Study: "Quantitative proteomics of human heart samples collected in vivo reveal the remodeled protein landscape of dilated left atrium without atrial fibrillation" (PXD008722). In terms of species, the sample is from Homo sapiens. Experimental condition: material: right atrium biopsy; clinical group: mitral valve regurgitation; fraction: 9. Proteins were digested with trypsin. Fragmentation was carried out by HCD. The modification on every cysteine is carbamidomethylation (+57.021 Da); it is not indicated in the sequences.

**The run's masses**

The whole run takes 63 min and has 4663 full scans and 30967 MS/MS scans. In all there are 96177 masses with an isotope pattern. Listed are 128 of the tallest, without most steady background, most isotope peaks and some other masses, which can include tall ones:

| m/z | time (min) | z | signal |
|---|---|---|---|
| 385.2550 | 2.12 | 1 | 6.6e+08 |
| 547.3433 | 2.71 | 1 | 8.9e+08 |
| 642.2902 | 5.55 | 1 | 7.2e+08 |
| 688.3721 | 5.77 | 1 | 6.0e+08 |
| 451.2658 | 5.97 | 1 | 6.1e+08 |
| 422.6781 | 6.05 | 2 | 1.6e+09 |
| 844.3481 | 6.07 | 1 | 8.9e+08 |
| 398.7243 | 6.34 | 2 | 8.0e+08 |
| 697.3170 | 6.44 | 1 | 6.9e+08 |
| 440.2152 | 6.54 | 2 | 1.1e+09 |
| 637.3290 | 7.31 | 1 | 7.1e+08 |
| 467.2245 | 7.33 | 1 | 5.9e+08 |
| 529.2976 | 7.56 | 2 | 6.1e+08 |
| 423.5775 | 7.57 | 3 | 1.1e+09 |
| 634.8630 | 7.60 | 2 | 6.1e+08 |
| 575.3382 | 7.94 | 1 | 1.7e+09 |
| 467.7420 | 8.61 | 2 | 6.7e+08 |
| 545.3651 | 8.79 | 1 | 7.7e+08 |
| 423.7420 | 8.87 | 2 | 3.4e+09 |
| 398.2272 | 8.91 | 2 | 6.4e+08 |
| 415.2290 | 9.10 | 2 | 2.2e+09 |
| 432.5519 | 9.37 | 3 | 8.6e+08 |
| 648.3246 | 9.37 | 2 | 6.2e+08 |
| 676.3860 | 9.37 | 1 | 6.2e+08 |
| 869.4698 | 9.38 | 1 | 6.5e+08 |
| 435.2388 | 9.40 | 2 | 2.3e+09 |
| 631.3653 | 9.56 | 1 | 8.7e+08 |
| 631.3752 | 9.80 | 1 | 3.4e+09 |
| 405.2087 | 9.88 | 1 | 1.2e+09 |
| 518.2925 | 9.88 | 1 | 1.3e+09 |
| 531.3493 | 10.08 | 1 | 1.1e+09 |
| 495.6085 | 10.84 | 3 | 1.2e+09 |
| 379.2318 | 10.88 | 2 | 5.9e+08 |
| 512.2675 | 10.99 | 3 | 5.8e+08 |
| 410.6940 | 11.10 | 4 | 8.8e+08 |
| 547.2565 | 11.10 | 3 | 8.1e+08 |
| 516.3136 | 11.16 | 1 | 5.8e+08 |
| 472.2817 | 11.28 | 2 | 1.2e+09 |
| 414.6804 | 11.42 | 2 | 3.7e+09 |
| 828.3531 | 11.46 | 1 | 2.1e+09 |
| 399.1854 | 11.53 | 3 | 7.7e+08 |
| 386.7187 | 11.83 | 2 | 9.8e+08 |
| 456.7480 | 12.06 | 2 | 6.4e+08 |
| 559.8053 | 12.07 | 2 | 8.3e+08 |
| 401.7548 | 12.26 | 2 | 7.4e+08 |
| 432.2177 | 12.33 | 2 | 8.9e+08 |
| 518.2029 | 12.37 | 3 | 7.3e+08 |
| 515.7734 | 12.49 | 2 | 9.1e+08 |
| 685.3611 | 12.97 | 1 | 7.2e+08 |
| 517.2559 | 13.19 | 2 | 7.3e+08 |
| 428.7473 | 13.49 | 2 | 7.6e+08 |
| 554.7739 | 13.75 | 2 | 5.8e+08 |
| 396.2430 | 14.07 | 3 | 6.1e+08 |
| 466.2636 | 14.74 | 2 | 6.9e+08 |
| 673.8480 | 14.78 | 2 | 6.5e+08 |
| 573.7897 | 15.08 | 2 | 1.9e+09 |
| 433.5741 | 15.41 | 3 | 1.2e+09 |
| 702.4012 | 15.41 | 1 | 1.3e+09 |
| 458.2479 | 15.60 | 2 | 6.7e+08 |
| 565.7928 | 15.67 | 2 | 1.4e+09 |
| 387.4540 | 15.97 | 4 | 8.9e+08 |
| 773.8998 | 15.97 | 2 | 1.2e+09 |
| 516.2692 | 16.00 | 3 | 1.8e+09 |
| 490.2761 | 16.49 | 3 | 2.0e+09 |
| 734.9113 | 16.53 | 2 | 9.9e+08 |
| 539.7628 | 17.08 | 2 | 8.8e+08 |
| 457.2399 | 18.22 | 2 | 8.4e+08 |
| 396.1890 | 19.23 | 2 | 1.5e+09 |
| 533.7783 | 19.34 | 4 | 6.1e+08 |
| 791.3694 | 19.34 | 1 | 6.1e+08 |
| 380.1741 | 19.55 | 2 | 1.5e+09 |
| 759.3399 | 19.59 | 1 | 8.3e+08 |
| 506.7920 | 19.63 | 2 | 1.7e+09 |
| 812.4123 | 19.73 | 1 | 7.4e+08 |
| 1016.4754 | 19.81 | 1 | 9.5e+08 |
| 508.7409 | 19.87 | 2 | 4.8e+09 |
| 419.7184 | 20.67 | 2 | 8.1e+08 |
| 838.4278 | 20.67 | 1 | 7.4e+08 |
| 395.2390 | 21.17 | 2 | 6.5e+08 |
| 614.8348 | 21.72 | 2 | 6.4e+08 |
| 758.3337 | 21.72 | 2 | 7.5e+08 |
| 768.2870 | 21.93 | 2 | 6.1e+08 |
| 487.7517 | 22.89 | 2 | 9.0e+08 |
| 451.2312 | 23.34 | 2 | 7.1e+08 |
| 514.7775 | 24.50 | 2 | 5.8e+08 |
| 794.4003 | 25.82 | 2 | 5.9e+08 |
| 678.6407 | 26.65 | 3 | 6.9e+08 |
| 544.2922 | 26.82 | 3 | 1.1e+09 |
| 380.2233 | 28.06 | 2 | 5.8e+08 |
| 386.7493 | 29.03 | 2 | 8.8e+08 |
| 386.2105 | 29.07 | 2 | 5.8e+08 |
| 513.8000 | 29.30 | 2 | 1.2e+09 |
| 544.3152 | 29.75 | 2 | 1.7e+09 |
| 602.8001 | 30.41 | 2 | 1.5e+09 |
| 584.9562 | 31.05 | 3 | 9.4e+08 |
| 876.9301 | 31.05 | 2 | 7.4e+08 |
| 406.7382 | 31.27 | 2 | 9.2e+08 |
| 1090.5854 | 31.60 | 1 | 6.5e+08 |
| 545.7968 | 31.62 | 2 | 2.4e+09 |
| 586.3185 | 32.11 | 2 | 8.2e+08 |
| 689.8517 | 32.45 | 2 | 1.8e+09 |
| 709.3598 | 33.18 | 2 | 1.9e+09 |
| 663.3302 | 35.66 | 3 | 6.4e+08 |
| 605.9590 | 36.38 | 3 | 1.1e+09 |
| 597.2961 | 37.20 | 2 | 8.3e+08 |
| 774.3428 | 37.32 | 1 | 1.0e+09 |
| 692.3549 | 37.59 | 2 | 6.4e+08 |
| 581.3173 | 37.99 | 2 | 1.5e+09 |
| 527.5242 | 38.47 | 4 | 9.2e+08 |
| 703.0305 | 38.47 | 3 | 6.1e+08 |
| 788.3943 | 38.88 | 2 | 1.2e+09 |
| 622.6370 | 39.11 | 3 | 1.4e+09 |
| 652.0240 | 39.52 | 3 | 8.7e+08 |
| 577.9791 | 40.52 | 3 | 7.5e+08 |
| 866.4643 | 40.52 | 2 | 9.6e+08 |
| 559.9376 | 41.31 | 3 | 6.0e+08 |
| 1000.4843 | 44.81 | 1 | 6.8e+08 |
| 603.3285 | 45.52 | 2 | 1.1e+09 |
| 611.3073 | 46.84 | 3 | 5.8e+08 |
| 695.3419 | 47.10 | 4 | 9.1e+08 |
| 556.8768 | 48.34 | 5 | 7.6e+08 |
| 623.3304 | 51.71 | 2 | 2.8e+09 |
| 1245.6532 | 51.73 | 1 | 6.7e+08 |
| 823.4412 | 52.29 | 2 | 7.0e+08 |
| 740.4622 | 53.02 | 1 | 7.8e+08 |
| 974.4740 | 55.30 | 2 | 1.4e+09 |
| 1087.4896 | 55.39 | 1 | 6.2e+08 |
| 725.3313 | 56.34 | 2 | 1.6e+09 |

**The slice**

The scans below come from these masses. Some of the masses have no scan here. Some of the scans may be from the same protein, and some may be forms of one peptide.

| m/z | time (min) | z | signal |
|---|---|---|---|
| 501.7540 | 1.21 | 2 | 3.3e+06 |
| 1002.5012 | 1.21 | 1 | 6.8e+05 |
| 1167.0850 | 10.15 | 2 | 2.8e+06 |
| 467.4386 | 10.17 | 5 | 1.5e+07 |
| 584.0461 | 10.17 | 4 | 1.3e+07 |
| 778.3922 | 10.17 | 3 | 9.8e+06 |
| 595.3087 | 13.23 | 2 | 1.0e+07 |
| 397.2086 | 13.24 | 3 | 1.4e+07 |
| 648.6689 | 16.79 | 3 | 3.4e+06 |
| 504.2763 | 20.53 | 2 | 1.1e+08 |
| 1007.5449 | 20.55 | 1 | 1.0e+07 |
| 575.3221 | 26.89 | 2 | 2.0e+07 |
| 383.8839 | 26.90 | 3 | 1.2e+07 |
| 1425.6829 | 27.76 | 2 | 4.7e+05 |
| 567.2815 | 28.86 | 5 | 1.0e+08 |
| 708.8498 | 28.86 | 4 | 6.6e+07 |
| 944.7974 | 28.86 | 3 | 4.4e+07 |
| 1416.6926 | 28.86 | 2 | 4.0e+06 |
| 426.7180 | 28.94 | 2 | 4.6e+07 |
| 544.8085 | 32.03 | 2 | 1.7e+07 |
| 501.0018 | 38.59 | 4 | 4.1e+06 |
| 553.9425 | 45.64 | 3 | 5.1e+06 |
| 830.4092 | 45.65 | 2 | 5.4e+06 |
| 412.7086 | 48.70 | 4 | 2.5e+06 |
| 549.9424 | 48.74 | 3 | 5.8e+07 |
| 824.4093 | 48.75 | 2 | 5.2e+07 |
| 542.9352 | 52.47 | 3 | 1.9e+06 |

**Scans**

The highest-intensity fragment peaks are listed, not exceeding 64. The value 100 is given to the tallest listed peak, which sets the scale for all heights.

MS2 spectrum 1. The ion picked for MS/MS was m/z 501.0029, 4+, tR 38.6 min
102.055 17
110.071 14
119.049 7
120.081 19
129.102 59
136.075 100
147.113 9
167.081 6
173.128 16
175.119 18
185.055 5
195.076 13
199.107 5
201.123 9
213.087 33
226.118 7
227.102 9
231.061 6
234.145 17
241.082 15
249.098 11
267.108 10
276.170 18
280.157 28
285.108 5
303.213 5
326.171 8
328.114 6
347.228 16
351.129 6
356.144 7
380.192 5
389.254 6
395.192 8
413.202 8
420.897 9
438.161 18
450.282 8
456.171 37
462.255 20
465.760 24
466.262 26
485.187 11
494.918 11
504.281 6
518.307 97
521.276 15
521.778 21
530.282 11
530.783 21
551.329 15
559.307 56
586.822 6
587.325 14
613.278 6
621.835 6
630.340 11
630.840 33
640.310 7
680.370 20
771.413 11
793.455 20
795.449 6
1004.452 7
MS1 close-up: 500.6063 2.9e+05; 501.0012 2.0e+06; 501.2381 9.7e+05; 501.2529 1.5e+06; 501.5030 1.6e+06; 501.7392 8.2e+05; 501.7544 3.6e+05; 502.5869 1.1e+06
Rank 1: FKLN[+0.9840]YKPEEEYPDLSK
Chance of being right: 98%
From: Creatine kinase M-type (CKM, P06732)
Identified fragments: {"136.075": "Y immonium", "129.102": "y1-H2O", "559.307": "y5", "280.157": "y5^2", "462.255": "y4", "120.081": "F immonium", "276.170": "b2", "234.145": "y2", "102.055": "E immonium", "347.228": "y3", "485.187": "internal-PEEE", "147.113": "y1", "326.171": "internal-PDL", "413.202": "internal-PDLS", "640.310": "b10^2", "356.144": "internal-PEE", "389.254": "b3", "504.281": "b4"}

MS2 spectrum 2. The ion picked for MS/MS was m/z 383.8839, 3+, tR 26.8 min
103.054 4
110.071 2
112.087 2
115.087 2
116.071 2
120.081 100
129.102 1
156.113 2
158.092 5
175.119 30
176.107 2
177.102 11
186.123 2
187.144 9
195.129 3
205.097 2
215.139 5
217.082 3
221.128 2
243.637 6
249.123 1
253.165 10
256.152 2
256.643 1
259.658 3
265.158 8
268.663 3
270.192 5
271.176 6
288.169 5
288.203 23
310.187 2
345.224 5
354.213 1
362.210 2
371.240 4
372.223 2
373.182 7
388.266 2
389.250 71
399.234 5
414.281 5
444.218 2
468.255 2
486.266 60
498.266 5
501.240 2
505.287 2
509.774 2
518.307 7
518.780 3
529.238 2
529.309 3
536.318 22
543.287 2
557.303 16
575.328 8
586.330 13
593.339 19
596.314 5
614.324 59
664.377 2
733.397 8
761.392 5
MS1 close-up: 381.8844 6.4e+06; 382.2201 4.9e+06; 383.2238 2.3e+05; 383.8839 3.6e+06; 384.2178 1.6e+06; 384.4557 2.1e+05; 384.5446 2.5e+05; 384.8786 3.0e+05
Rank 1: IRTDAGFTLR
Chance of being right: 99%
From: Vinculin (VCL, P18206)
Identified fragments: {"120.081": "F immonium", "389.250": "y3", "486.266": "b4", "614.324": "b6", "175.119": "y1", "288.203": "y2", "536.318": "y4", "593.339": "y5", "557.303": "b5", "586.330": "a6", "177.102": "internal-GF-CO", "253.165": "b2-NH3", "187.144": "internal-TL-CO", "575.328": "y5-H2O", "733.397": "a7", "518.307": "y4-H2O", "373.182": "internal-RTD", "243.637": "b4^2", "271.176": "y2-NH3", "761.392": "b7", "596.314": "b6-H2O", "288.169": "y5-H2O^2", "215.139": "internal-TL", "270.192": "b2", "158.092": "y1-NH3", "371.240": "b3", "217.082": "internal-TD", "529.309": "a5", "259.658": "y4-H2O^2", "268.663": "y4^2", "518.780": "y9^2", "195.129": "y3^2", "372.223": "y3-NH3", "664.377": "y6", "186.123": "b3^2", "221.128": "internal-FT-CO", "205.097": "internal-GF", "444.218": "internal-RTDA", "468.255": "b4-H2O", "112.087": "R-NH3 immonium", "509.774": "y9-H2O^2", "249.123": "internal-FT", "354.213": "b3-NH3"}

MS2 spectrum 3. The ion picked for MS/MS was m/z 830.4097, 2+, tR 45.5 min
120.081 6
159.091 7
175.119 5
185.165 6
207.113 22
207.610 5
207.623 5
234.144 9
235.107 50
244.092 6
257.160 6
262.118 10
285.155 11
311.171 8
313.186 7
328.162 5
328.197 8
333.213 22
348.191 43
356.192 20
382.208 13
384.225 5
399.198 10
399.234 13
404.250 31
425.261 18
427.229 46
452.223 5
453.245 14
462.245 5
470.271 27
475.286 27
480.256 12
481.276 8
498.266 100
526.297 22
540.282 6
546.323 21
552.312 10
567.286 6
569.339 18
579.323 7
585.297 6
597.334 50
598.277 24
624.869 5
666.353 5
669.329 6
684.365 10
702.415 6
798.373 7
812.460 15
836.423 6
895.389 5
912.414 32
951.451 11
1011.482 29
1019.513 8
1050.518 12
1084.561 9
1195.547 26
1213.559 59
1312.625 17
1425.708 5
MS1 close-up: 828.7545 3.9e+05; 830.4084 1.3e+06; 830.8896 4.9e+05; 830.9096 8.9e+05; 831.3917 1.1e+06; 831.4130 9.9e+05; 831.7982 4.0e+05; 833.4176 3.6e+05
Rank 1: SFLVW[+15.9949]VNEEDHLR
Chance of being right: 90%
From: Creatine kinase M-type (CKM, P06732)
Identified fragments: {"1213.559": "y9", "235.107": "b2", "348.191": "b3", "912.414": "y7", "1011.482": "y8", "1195.547": "y9-H2O", "598.277": "y9-H2O^2", "207.113": "a2", "425.261": "y3", "1312.625": "y10", "798.373": "y6", "159.091": "W immonium", "120.081": "F immonium", "669.329": "y5", "540.282": "y4", "175.119": "y1", "895.389": "y7-NH3", "1425.708": "y11"}

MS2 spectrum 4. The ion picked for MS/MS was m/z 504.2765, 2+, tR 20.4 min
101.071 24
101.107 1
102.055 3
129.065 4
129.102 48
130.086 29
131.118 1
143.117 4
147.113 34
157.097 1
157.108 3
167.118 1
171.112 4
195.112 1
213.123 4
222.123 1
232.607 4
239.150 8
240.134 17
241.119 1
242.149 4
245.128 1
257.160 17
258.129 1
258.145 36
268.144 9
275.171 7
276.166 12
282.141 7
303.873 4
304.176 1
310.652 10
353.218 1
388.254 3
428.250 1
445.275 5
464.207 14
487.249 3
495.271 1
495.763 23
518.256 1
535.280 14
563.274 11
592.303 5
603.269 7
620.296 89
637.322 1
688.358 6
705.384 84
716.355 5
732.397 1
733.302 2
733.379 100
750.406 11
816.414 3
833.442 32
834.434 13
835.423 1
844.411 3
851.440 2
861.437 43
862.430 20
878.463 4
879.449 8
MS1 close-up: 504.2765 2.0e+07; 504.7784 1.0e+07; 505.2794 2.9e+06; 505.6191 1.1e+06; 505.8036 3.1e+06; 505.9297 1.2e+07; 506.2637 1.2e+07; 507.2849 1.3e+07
Rank 1: RFCVGLQK
Chance of being right: 99%
From: Creatine kinase M-type (CKM, P06732)
Identified fragments: {"733.379": "b6", "620.296": "b5", "705.384": "a6", "129.102": "y1-H2O", "861.437": "b7", "258.145": "y2-NH3", "147.113": "y1", "833.442": "a7", "130.086": "y1-NH3", "101.071": "Q immonium", "495.763": "parent-NH3^2", "257.160": "y2-H2O", "535.280": "a4", "464.207": "b3", "563.274": "b4", "310.652": "b5^2", "275.171": "y2", "603.269": "b5-NH3", "282.141": "b4^2", "445.275": "y4", "716.355": "b6-NH3", "592.303": "a5", "143.117": "internal-GL-CO", "242.149": "internal-LQ", "171.112": "internal-GL", "844.411": "b7-NH3", "388.254": "y3", "851.440": "y7", "157.097": "internal-VG", "495.271": "parent-H2O^2", "101.107": "K immonium", "428.250": "y4-NH3", "304.176": "b2"}

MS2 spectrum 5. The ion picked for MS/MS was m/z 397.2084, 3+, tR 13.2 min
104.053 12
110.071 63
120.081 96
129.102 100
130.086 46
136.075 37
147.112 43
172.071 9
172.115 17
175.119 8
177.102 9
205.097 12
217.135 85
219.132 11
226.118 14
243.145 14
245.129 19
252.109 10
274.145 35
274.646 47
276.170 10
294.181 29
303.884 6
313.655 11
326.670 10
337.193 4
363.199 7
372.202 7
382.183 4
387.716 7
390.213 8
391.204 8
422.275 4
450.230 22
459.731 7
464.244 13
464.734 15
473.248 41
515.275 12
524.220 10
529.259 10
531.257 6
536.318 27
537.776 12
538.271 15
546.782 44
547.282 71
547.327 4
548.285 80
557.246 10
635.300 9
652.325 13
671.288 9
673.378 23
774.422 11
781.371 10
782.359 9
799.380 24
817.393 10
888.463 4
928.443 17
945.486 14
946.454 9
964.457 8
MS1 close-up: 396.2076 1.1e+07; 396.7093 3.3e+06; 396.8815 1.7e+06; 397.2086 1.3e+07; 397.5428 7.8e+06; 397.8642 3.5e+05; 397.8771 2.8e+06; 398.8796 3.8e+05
Rank 1: PFGNTHNKFK
Chance of being right: 99%
From: Creatine kinase M-type (CKM, P06732)
Identified fragments: {"129.102": "y1-H2O", "120.081": "F immonium", "217.135": "a2", "110.071": "H immonium", "130.086": "y1-NH3", "546.782": "y9^2", "147.112": "y1", "473.248": "y8^2", "294.181": "y2", "536.318": "y4", "673.378": "y5", "245.129": "b2", "538.271": "y9-NH3^2", "464.734": "y8-NH3^2", "243.145": "internal-NK", "945.486": "y8", "464.244": "y8-H2O^2", "205.097": "internal-FG", "537.776": "y9-H2O^2", "774.422": "y6", "252.109": "internal-HN", "276.170": "y2-H2O", "172.071": "internal-GN", "177.102": "internal-FG-CO", "391.204": "parent-H2O^3", "390.213": "internal-NKF", "387.716": "y6^2", "888.463": "y7", "422.275": "y3", "337.193": "y5^2"}

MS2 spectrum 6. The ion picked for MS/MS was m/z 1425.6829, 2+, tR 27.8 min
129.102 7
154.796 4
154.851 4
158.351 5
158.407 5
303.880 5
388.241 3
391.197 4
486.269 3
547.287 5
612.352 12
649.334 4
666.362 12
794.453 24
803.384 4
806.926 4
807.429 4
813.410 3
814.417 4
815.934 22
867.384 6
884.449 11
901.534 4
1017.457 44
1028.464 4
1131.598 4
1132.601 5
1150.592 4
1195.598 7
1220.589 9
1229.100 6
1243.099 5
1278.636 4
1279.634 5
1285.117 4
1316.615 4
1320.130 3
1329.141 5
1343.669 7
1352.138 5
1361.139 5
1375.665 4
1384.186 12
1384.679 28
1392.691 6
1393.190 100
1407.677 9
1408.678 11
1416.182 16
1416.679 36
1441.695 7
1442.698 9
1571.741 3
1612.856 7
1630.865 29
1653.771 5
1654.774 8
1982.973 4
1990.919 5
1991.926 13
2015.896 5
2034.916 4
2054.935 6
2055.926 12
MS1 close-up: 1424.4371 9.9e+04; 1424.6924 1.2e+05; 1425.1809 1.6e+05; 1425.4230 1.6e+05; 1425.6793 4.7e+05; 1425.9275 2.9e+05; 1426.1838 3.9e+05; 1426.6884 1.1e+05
Rank 1: FKLNYKPEEEYPDLSKHN[+0.9840]NHM[+15.9949]AK isolated at M+1
Chance of being right: 40%
Competing matches: FKLNYKPEEEYPDLSKHNN[+0.9840]HM[+15.9949]AK isolated at M+1 (25%); FKLNYKPEEEYPDLSKHNNHM[+15.9949]AK isolated at M+2 (15%)
Either deamidation, or the instrument picked a heavier isotope.
From: Creatine kinase M-type (CKM, P06732), if the peptide is right
Identified fragments under the best match: {"1393.190": "parent-CH4SO^2", "1416.679": "parent-NH3^2", "794.453": "b6", "1416.182": "parent-H2O^2", "1991.926": "y17-CH4SO", "666.362": "b5", "2055.926": "y17", "1408.678": "y12", "1442.698": "b11 13C", "1654.774": "b13 13C", "129.102": "y1-H2O", "1441.695": "b11", "1352.138": "b22^2", "1653.771": "b13", "1243.099": "b20^2", "1279.634": "b10 13C", "1132.601": "b9-H2O 13C", "649.334": "b5-NH3", "1131.598": "b9-H2O", "391.197": "internal-LNY", "1278.636": "b10", "1028.464": "y17^2", "1316.615": "b21^2", "486.269": "b4-NH3", "1571.741": "y13"}

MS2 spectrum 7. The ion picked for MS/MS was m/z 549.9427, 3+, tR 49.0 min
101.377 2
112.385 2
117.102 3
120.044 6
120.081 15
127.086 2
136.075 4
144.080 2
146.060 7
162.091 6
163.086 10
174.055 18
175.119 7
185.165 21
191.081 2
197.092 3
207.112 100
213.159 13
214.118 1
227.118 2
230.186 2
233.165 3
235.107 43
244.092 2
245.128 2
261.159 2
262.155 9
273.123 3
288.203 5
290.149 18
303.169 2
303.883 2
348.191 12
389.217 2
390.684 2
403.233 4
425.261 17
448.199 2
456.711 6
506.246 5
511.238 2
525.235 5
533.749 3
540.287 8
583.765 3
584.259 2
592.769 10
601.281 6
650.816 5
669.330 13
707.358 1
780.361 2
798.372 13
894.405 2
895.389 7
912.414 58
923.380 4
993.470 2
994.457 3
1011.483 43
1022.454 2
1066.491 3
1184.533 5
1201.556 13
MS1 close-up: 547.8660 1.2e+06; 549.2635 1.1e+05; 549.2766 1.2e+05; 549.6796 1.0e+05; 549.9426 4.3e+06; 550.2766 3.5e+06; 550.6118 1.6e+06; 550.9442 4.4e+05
Relative to scan 3, this peptide measures about 12.00 Da lighter. Shared peaks include scan 3's b3, y1, y3, y4, y5, y6, y7 and y8. Moved by the same mass: scan 3's y9 to 1201.556.
Rank 1: SFLVW[+3.9949]VNEEDHLR
Chance of being right: 90%
From: Creatine kinase M-type (CKM, P06732)
Identified fragments: {"207.112": "a2", "912.414": "y7", "235.107": "b2", "1011.483": "y8", "185.165": "internal-LV-CO", "290.149": "internal-VW[+3.9949]", "425.261": "y3", "120.081": "F immonium", "213.159": "internal-LV", "669.330": "y5", "1201.556": "y9", "798.372": "y6", "348.191": "b3", "592.769": "y9-NH3^2", "262.155": "internal-VW[+3.9949]-CO", "540.287": "y4", "895.389": "y7-NH3", "175.119": "y1", "456.711": "y7^2", "601.281": "y9^2", "288.203": "y2", "506.246": "y8^2", "650.816": "y10^2", "1184.533": "y9-NH3", "403.233": "internal-LVW[+3.9949]", "994.457": "y8-NH3", "233.165": "internal-FL-CO", "780.361": "y6-H2O", "894.405": "y7-H2O", "261.159": "internal-FL", "390.684": "y6-H2O^2", "993.470": "y8-H2O", "389.217": "internal-VW[+3.9949]V", "448.199": "y7-NH3^2", "244.092": "internal-NE", "707.358": "y11^2", "214.118": "internal-VN"}

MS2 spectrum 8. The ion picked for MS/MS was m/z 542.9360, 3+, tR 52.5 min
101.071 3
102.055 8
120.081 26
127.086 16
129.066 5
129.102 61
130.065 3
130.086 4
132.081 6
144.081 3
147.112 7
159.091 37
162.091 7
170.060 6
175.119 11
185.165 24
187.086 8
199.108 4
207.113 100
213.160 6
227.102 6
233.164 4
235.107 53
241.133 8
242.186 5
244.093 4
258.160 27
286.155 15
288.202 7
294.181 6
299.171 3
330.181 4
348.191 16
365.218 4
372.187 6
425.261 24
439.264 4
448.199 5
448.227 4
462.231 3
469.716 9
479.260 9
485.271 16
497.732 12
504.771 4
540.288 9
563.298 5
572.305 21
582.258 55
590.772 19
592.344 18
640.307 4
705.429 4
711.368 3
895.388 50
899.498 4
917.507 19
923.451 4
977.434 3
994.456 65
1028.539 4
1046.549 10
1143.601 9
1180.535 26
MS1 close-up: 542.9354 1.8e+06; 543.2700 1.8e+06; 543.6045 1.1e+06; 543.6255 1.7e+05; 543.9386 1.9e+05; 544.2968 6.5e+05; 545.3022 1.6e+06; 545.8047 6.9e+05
Compared with scan 7, the neutral mass is about 21.02 Da lighter. The peaks in common include scan 7's b2, b3, y1, y2, y3 and y4. Shifted by that mass, divided by the ion's charge: scan 7's y9 to 1180.535, y9^2 to 590.772, y10^2 to 640.307.
Rank 1: SFLVWVN[-17.0265]EEDHLR
Chance of being right: 70%
From: Creatine kinase M-type (CKM, P06732), if the peptide is right
Identified fragments: {"207.113": "a2", "994.456": "y8", "582.258": "y9-NH3^2", "235.107": "b2", "895.388": "y7", "159.091": "W immonium", "258.160": "internal-VW-CO", "1180.535": "y9", "120.081": "F immonium", "185.165": "internal-LV-CO", "425.261": "y3", "590.772": "y9^2", "348.191": "b3", "286.155": "internal-VW", "497.732": "y8^2", "175.119": "y1", "540.288": "y4", "102.055": "E immonium", "288.202": "y2", "213.160": "internal-LV", "448.199": "y7^2", "330.181": "b3-H2O", "640.307": "y10^2", "977.434": "y8-NH3"}

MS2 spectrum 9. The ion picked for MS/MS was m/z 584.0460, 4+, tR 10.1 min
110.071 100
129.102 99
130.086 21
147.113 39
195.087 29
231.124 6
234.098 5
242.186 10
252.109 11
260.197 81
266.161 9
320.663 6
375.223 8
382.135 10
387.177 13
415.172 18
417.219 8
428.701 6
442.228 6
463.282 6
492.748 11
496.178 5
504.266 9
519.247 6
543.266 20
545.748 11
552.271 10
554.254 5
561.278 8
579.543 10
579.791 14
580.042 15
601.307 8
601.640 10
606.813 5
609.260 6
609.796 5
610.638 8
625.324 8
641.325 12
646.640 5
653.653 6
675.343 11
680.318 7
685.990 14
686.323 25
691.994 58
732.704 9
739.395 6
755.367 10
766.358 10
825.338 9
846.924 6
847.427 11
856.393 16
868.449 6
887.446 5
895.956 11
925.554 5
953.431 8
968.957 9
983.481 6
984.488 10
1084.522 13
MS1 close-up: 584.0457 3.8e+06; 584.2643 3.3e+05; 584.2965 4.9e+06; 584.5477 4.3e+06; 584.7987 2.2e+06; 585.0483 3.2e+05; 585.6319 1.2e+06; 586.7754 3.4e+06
Rank 1: HGGYKPTDKHKTDLNHEN[+0.9840]LK
Chance of being right: 99%
From: Creatine kinase M-type (CKM, P06732)
Identified fragments: {"110.071": "H immonium", "129.102": "y1-H2O", "260.197": "y2", "691.994": "b18^3", "147.113": "y1", "195.087": "b2", "130.086": "y1-NH3", "543.266": "b5", "415.172": "b4", "856.393": "b8", "580.042": "parent-NH3^4 13C", "579.791": "parent-NH3^4", "1084.522": "y9", "387.177": "a4", "641.325": "y5", "492.748": "b9^2", "895.956": "y15^2", "675.343": "y11^2", "847.427": "y14^2", "252.109": "b3", "755.367": "y6", "579.543": "parent-H2O^4", "242.186": "y2-H2O", "382.135": "internal-HEN[+0.9840]", "552.271": "b10-H2O^2", "984.488": "b9", "504.266": "y4", "732.704": "y19^3", "266.161": "internal-KH", "375.223": "y3", "417.219": "b11^3", "561.278": "b10^2", "610.638": "b16^3", "625.324": "b11^2", "868.449": "y7", "653.653": "b17^3", "428.701": "b8^2", "846.924": "b15^2", "442.228": "internal-KPTD", "320.663": "b6^2", "739.395": "y12^2", "983.481": "y8", "234.098": "b3-H2O", "496.178": "internal-NHEN[+0.9840]", "606.813": "y10^2", "887.446": "y15-NH3^2"}

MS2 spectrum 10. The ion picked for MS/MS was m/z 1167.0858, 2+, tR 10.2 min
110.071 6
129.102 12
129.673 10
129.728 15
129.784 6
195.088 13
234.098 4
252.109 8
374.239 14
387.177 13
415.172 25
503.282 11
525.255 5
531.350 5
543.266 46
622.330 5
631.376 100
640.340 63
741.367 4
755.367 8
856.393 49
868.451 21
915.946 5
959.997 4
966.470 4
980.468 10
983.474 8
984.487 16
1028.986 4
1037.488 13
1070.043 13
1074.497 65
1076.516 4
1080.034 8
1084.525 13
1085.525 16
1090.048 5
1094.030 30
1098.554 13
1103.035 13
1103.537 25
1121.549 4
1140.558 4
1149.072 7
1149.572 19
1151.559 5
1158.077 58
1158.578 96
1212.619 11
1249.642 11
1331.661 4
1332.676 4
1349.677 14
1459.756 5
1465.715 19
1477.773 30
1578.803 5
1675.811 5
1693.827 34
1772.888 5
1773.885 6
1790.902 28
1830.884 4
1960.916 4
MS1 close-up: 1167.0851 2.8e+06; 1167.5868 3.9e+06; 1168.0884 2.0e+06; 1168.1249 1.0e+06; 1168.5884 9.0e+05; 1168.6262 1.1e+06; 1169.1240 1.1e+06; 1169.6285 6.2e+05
Same neutral mass as scan 9, in a different charge state and at about the same time. A modification may sit on another residue here, which would move the fragments between the two sites. The peaks in common include scan 9's b4, b5, b8, b9, y6, y7, y8 and y9.
Rank 1: HGGYKPTDKHKTDLN[+0.9840]HENLK
Chance of being right: 99%
From: Creatine kinase M-type (CKM, P06732)
Identified fragments: {"1158.578": "parent-NH3^2", "640.340": "y5", "1158.077": "parent-H2O^2", "856.393": "b8", "543.266": "b5", "1693.827": "b15", "1094.030": "b19^2", "1477.773": "y12", "1790.902": "y15", "415.172": "b4", "1103.537": "b10-H2O", "868.451": "y7", "1465.715": "b13", "984.487": "b9", "1085.525": "b19-NH3^2", "1349.677": "y11", "374.239": "y3", "1070.043": "y18^2", "1037.488": "b18^2", "1098.554": "y19^2", "195.088": "b2", "1084.525": "y9", "387.177": "a4", "129.102": "y1-H2O", "1212.619": "y10", "1249.642": "b11", "503.282": "y4", "980.468": "b17^2", "755.367": "y6", "252.109": "b3", "983.474": "y8", "1773.885": "y15-NH3", "110.071": "H immonium", "1772.888": "y15-H2O", "1578.803": "b14", "915.946": "b16^2", "525.255": "b5-H2O", "1090.048": "y19-NH3^2", "622.330": "y5-H2O", "1459.756": "y12-H2O", "1675.811": "b15-H2O", "1121.549": "b10", "1332.676": "b12-H2O", "1331.661": "y11-H2O", "959.997": "y16^2", "1830.884": "b16", "234.098": "b3-H2O", "966.470": "b9-H2O", "741.367": "b7"}

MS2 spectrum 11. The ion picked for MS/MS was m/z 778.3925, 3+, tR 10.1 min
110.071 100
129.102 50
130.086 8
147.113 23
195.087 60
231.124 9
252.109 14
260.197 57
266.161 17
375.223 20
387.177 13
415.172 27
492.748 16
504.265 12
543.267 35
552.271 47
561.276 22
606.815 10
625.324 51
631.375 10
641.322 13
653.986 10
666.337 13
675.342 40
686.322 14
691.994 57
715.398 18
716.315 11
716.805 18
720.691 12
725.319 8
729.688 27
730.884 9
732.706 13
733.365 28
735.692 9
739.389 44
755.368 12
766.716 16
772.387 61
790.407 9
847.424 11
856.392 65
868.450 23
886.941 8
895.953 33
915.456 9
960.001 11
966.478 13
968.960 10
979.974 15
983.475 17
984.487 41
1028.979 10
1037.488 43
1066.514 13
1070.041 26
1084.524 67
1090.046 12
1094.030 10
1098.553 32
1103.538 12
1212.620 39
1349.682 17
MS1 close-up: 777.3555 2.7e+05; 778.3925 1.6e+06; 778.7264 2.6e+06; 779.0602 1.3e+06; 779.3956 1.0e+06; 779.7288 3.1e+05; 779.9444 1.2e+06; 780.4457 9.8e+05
The same neutral mass as scan 9, at another charge and at about the same time. The peaks in common include that scan's y8, y9, y10^2, y11^2, y12^2, y14^2, y15^2 and y19^3.
Rank 1: HGGYKPTDKHKTDLNHEN[+0.9840]LK
Chance of being right: 99%
From: Creatine kinase M-type (CKM, P06732)
Identified fragments: {"110.071": "H immonium", "1084.524": "y9", "856.392": "b8", "772.387": "parent-H2O^3", "195.087": "b2", "260.197": "y2", "625.324": "b11^2", "129.102": "y1-H2O", "552.271": "b10-H2O^2", "739.389": "y12^2", "1037.488": "b18^2", "984.487": "b9", "675.342": "y11^2", "1212.620": "y10", "543.267": "b5", "895.953": "y15^2", "1098.553": "y19^2", "733.365": "b13^2", "415.172": "b4", "1070.041": "y18^2", "868.450": "y7", "147.113": "y1", "561.276": "b10^2", "375.223": "y3", "266.161": "internal-KH", "983.475": "y8", "1349.682": "y11", "492.748": "b9^2", "979.974": "b17^2", "252.109": "b3", "1066.514": "y9-H2O", "666.337": "y11-H2O^2", "641.322": "y5", "732.706": "y19^3", "966.478": "b9-H2O", "387.177": "a4", "1103.538": "b10-H2O", "1090.046": "y19-NH3^2", "755.368": "y6", "504.265": "y4", "847.424": "y14^2", "960.001": "y16^2", "1028.979": "b18-NH3^2", "606.815": "y10^2", "1094.030": "b19^2", "915.456": "b16^2", "730.884": "y12-NH3^2", "130.086": "y1-NH3", "886.941": "y15-H2O^2"}

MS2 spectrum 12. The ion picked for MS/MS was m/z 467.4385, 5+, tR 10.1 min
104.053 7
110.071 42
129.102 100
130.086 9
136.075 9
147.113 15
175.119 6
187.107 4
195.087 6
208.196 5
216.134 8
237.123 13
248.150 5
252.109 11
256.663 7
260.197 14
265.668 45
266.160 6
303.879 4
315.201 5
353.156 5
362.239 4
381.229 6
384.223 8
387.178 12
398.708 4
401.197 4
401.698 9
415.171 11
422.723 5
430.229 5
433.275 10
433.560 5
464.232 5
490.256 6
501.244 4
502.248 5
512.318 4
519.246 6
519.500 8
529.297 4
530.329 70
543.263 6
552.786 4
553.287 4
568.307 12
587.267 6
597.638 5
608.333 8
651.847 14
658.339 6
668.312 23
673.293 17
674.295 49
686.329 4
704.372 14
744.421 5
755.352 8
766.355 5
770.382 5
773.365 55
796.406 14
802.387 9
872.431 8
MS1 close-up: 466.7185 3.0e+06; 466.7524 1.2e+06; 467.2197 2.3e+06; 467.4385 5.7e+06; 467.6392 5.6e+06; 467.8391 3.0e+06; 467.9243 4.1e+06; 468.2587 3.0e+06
Rank 1: HGGYKPTDKHKTDLNHEN[+0.9840]LK
Chance of being right: 40%
Competing matches: HGGYKPTDKHKTDLN[+0.9840]HENLK (25%)
The fragments leave the site open.
From: Creatine kinase M-type (CKM, P06732), if the peptide is right
Identified fragments under the best match: {"129.102": "y1-H2O", "110.071": "H immonium", "147.113": "y1", "260.197": "y2", "387.178": "a4", "415.171": "b4", "252.109": "b3", "130.086": "y1-NH3", "136.075": "Y immonium", "543.263": "b5", "195.087": "b2", "597.638": "y15^3"}

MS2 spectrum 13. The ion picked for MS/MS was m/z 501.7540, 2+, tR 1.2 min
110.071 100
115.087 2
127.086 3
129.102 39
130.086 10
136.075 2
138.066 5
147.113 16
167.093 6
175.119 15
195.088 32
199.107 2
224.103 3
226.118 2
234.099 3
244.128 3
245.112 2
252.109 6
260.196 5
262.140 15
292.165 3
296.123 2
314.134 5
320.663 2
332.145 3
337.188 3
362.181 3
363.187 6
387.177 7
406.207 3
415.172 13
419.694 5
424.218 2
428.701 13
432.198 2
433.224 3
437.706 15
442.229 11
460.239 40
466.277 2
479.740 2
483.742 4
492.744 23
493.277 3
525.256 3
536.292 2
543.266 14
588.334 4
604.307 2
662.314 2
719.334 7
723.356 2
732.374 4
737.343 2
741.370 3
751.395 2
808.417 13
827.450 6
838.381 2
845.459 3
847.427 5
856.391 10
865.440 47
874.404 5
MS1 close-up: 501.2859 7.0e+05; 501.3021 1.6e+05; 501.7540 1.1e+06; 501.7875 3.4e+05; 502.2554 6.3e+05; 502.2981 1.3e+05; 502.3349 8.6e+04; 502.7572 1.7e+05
Against scan 9, the neutral mass is about 1330.66 Da lighter. The peaks in common include that scan's b2, b3, b4, b5, b6^2, b8, b8^2 and y1.
Rank 1: HGGYKPTDK
Chance of being right: 99%
From: Creatine kinase M-type (CKM, P06732)
Identified fragments: {"110.071": "H immonium", "865.440": "y8", "460.239": "y4", "129.102": "y1-H2O", "195.088": "b2", "492.744": "parent-H2O^2", "147.113": "y1", "262.140": "y2", "543.266": "b5", "428.701": "b8^2", "808.417": "y7", "415.172": "b4", "442.229": "y4-H2O", "130.086": "y1-NH3", "856.391": "b8", "387.177": "a4", "167.093": "a2", "363.187": "y3", "252.109": "b3", "419.694": "b8-H2O^2", "847.427": "y8-H2O", "314.134": "internal-PTD", "588.334": "y5", "292.165": "internal-YK", "741.370": "b7", "433.224": "y8^2", "234.099": "b3-H2O", "362.181": "b7-H2O^2", "525.256": "b5-H2O", "244.128": "y2-H2O", "406.207": "internal-GGYK", "320.663": "b6^2", "751.395": "y6", "136.075": "Y immonium", "723.356": "b7-H2O", "199.107": "internal-PT", "838.381": "b8-H2O", "245.112": "y2-NH3", "296.123": "internal-PTD-H2O", "424.218": "y8-H2O^2"}
Probably mixed in: RIHEYKR [z=2] - y1 175.119, y3 466.277, b4 536.292, y5 732.374, b6 827.450, y6 845.459

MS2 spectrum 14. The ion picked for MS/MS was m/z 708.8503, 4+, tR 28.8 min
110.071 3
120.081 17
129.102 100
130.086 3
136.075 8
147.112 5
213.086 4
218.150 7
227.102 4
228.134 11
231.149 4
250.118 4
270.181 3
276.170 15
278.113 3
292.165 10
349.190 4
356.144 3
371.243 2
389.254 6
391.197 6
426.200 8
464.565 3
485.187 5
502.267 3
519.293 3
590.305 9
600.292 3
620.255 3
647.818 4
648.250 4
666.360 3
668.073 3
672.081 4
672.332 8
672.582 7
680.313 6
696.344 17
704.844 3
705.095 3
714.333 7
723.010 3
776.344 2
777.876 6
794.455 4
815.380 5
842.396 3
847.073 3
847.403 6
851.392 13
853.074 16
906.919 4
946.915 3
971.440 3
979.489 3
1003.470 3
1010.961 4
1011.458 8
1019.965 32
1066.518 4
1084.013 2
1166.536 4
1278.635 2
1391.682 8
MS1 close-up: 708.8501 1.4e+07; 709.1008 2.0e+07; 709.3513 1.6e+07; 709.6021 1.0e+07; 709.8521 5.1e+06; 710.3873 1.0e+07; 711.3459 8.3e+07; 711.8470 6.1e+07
Against scan 1, the neutral mass is about 831.39 Da heavier. Recurring here: scan 1's b2, b3 and y1.
Rank 1: FKLNYKPEEEYPDLSKHNNHMAK
Chance of being right: 99%
From: Creatine kinase M-type (CKM, P06732)
Identified fragments: {"129.102": "y1-H2O", "1019.965": "y17^2", "696.344": "y12^2", "120.081": "F immonium", "853.074": "y21^3", "276.170": "b2", "851.392": "y7", "228.134": "internal-LN", "292.165": "internal-YK", "590.305": "y10^2", "136.075": "Y immonium", "1391.682": "y12", "672.332": "y22^4 13C", "1011.458": "y17-NH3^2", "426.200": "y7^2", "218.150": "y2", "672.582": "y22^4 13C2", "714.333": "y6", "389.254": "b3", "777.876": "y13^2", "391.197": "internal-LNY", "680.313": "y17^3", "485.187": "internal-PEEE", "147.112": "y1", "815.380": "y20^3", "648.250": "internal-PEEEY", "1066.518": "y9", "672.081": "y22^4", "349.190": "y3", "1010.961": "y17-H2O^2", "906.919": "y15^2", "250.118": "internal-NY-CO", "794.455": "b6", "213.086": "internal-PD", "647.818": "y11^2", "227.102": "internal-PE", "356.144": "internal-PEE", "666.360": "b5", "842.396": "y14^2", "723.010": "y18^3", "971.440": "y16^2", "130.086": "y1-NH3", "278.113": "internal-NY", "979.489": "y8", "110.071": "H immonium", "519.293": "internal-KLNY", "502.267": "b8-NH3^2", "464.565": "y12^3", "600.292": "y5", "1278.635": "b10", "1084.013": "y18^2", "371.243": "b3-H2O"}

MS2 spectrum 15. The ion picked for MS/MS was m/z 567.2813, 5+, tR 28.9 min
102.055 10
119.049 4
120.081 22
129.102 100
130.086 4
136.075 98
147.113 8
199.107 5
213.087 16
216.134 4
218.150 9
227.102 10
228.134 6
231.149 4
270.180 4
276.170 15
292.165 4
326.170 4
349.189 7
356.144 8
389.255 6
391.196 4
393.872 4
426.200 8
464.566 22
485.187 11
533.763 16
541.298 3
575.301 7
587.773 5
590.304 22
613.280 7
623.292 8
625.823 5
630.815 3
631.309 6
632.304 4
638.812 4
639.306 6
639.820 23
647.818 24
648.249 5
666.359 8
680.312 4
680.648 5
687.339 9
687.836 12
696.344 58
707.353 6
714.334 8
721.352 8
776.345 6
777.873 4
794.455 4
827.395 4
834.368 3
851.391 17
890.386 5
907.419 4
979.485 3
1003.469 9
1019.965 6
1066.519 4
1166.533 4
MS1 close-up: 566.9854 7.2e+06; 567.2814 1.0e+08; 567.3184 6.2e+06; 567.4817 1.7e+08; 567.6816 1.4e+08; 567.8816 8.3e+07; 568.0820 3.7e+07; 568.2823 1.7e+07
Same neutral mass as scan 14, in a different charge state and at about the same time. The peaks in common include that scan's y9, y10^2, y11^2, y12^2, y12^3, y13^2, y17^2 and y17^3.
Rank 1: FKLNYKPEEEYPDLSKHNNHMAK
Chance of being right: 99%
From: Creatine kinase M-type (CKM, P06732)
Identified fragments: {"129.102": "y1-H2O", "136.075": "Y immonium", "696.344": "y12^2", "647.818": "y11^2", "639.820": "b10^2", "120.081": "F immonium", "464.566": "y12^3", "590.304": "y10^2", "851.391": "y7", "213.087": "internal-PD", "533.763": "y9^2", "276.170": "b2", "687.836": "y12-NH3^2", "485.187": "internal-PEEE", "102.055": "E immonium", "227.102": "internal-PE", "687.339": "y12-H2O^2", "218.150": "y2", "714.334": "y6", "356.144": "internal-PEE", "147.113": "y1", "666.359": "b5", "426.200": "y7^2", "721.352": "b11^2", "349.189": "y3", "575.301": "b9^2", "1019.965": "y17^2", "639.306": "y11-NH3^2", "389.255": "b3", "228.134": "internal-LN", "631.309": "b10-NH3^2", "680.648": "y17^3 13C", "199.107": "internal-PE-CO", "648.249": "internal-PEEEY", "393.872": "y10^3", "216.134": "internal-SK", "292.165": "internal-YK", "777.873": "y13^2", "1066.519": "y9", "130.086": "y1-NH3", "638.812": "y11-H2O^2", "680.312": "y17^3", "827.395": "b13^2", "794.455": "b6", "326.170": "internal-PDL", "391.196": "internal-LNY", "630.815": "b10-H2O^2", "979.485": "y8", "834.368": "y7-NH3", "541.298": "internal-PDLSK"}

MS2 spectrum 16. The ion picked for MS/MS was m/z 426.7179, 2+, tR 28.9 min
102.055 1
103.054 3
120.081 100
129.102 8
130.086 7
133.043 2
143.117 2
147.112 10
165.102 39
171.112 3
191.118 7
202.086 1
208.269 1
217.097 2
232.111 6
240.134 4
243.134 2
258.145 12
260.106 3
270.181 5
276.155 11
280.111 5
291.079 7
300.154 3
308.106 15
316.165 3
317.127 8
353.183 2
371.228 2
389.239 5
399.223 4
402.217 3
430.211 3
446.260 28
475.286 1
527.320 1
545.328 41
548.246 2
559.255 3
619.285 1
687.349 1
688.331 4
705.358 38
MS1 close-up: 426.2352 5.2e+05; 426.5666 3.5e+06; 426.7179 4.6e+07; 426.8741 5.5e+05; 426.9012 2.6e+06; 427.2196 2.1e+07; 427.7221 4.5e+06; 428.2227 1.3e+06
Rank 1: FCVGLQ[+0.9840]K
Chance of being right: 99%
From: Creatine kinase M-type (CKM, P06732)
Identified fragments: {"120.081": "F immonium", "545.328": "y5", "705.358": "y6", "446.260": "y4", "308.106": "b2", "258.145": "y2-H2O", "276.155": "y2", "147.112": "y1", "317.127": "internal-CVG", "129.102": "y1-H2O", "130.086": "y1-NH3", "232.111": "internal-CV-CO", "280.111": "a2", "270.181": "internal-VGL", "389.239": "y3", "688.331": "y6-NH3", "399.223": "internal-VGLQ[+0.9840]", "430.211": "internal-CVGL", "171.112": "internal-GL", "260.106": "internal-CV", "300.154": "internal-GLQ[+0.9840]", "133.043": "C(cam) immonium", "371.228": "y3-H2O", "143.117": "internal-GL-CO", "353.183": "y6^2", "243.134": "internal-LQ[+0.9840]"}

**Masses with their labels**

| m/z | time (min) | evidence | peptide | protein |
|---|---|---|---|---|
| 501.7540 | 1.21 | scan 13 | HGGYKPTDK | CKM |
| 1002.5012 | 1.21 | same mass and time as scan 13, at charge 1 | HGGYKPTDK | CKM |
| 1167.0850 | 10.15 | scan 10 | HGGYKPTDKHKTDLN[+0.9840]HENLK | CKM |
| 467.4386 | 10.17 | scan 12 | HGGYKPTDKHKTDLNHEN[+0.9840]LK (only a guess) | CKM, if the peptide is right |
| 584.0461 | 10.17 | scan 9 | HGGYKPTDKHKTDLNHEN[+0.9840]LK | CKM |
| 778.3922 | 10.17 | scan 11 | HGGYKPTDKHKTDLNHEN[+0.9840]LK | CKM |
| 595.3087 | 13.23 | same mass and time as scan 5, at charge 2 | PFGNTHNKFK | CKM |
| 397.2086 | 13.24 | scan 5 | PFGNTHNKFK | CKM |
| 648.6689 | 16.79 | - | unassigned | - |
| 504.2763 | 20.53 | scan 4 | RFCVGLQK | CKM |
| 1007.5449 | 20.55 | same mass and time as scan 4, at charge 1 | RFCVGLQK | CKM |
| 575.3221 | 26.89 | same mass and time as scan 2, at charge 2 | IRTDAGFTLR | VCL |
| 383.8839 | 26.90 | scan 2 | IRTDAGFTLR | VCL |
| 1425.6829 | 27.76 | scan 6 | FKLNYKPEEEYPDLSKHN[+0.9840]NHM[+15.9949]AK isolated at M+1 (only a guess) | CKM, if the peptide is right |
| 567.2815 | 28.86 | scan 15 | FKLNYKPEEEYPDLSKHNNHMAK | CKM |
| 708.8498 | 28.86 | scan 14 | FKLNYKPEEEYPDLSKHNNHMAK | CKM |
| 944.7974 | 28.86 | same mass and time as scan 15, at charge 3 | FKLNYKPEEEYPDLSKHNNHMAK | CKM |
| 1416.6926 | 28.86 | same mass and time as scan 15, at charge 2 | FKLNYKPEEEYPDLSKHNNHMAK | CKM |
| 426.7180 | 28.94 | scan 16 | FCVGLQ[+0.9840]K | CKM |
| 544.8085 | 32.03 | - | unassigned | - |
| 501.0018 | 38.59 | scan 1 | FKLN[+0.9840]YKPEEEYPDLSK | CKM |
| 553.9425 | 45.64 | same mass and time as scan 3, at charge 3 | SFLVW[+15.9949]VNEEDHLR | CKM |
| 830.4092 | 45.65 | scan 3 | SFLVW[+15.9949]VNEEDHLR | CKM |
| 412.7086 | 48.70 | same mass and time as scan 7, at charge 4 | SFLVW[+3.9949]VNEEDHLR | CKM |
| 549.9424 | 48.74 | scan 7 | SFLVW[+3.9949]VNEEDHLR | CKM |
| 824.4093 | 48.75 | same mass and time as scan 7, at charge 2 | SFLVW[+3.9949]VNEEDHLR | CKM |
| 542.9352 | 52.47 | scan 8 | SFLVWVN[-17.0265]EEDHLR (uncertain) | CKM, if the peptide is right |

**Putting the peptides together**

- Scans 1, 3, 4, 5, 7, 9, 10, 11, 13, 14, 15 and 16: 8 peptides of Creatine kinase M-type (CKM, P06732). These scans cover residues 2-32, 97-116, 224-236 and 252-259 of its 381 residues. Scans 6, 8 and 12 may belong here too.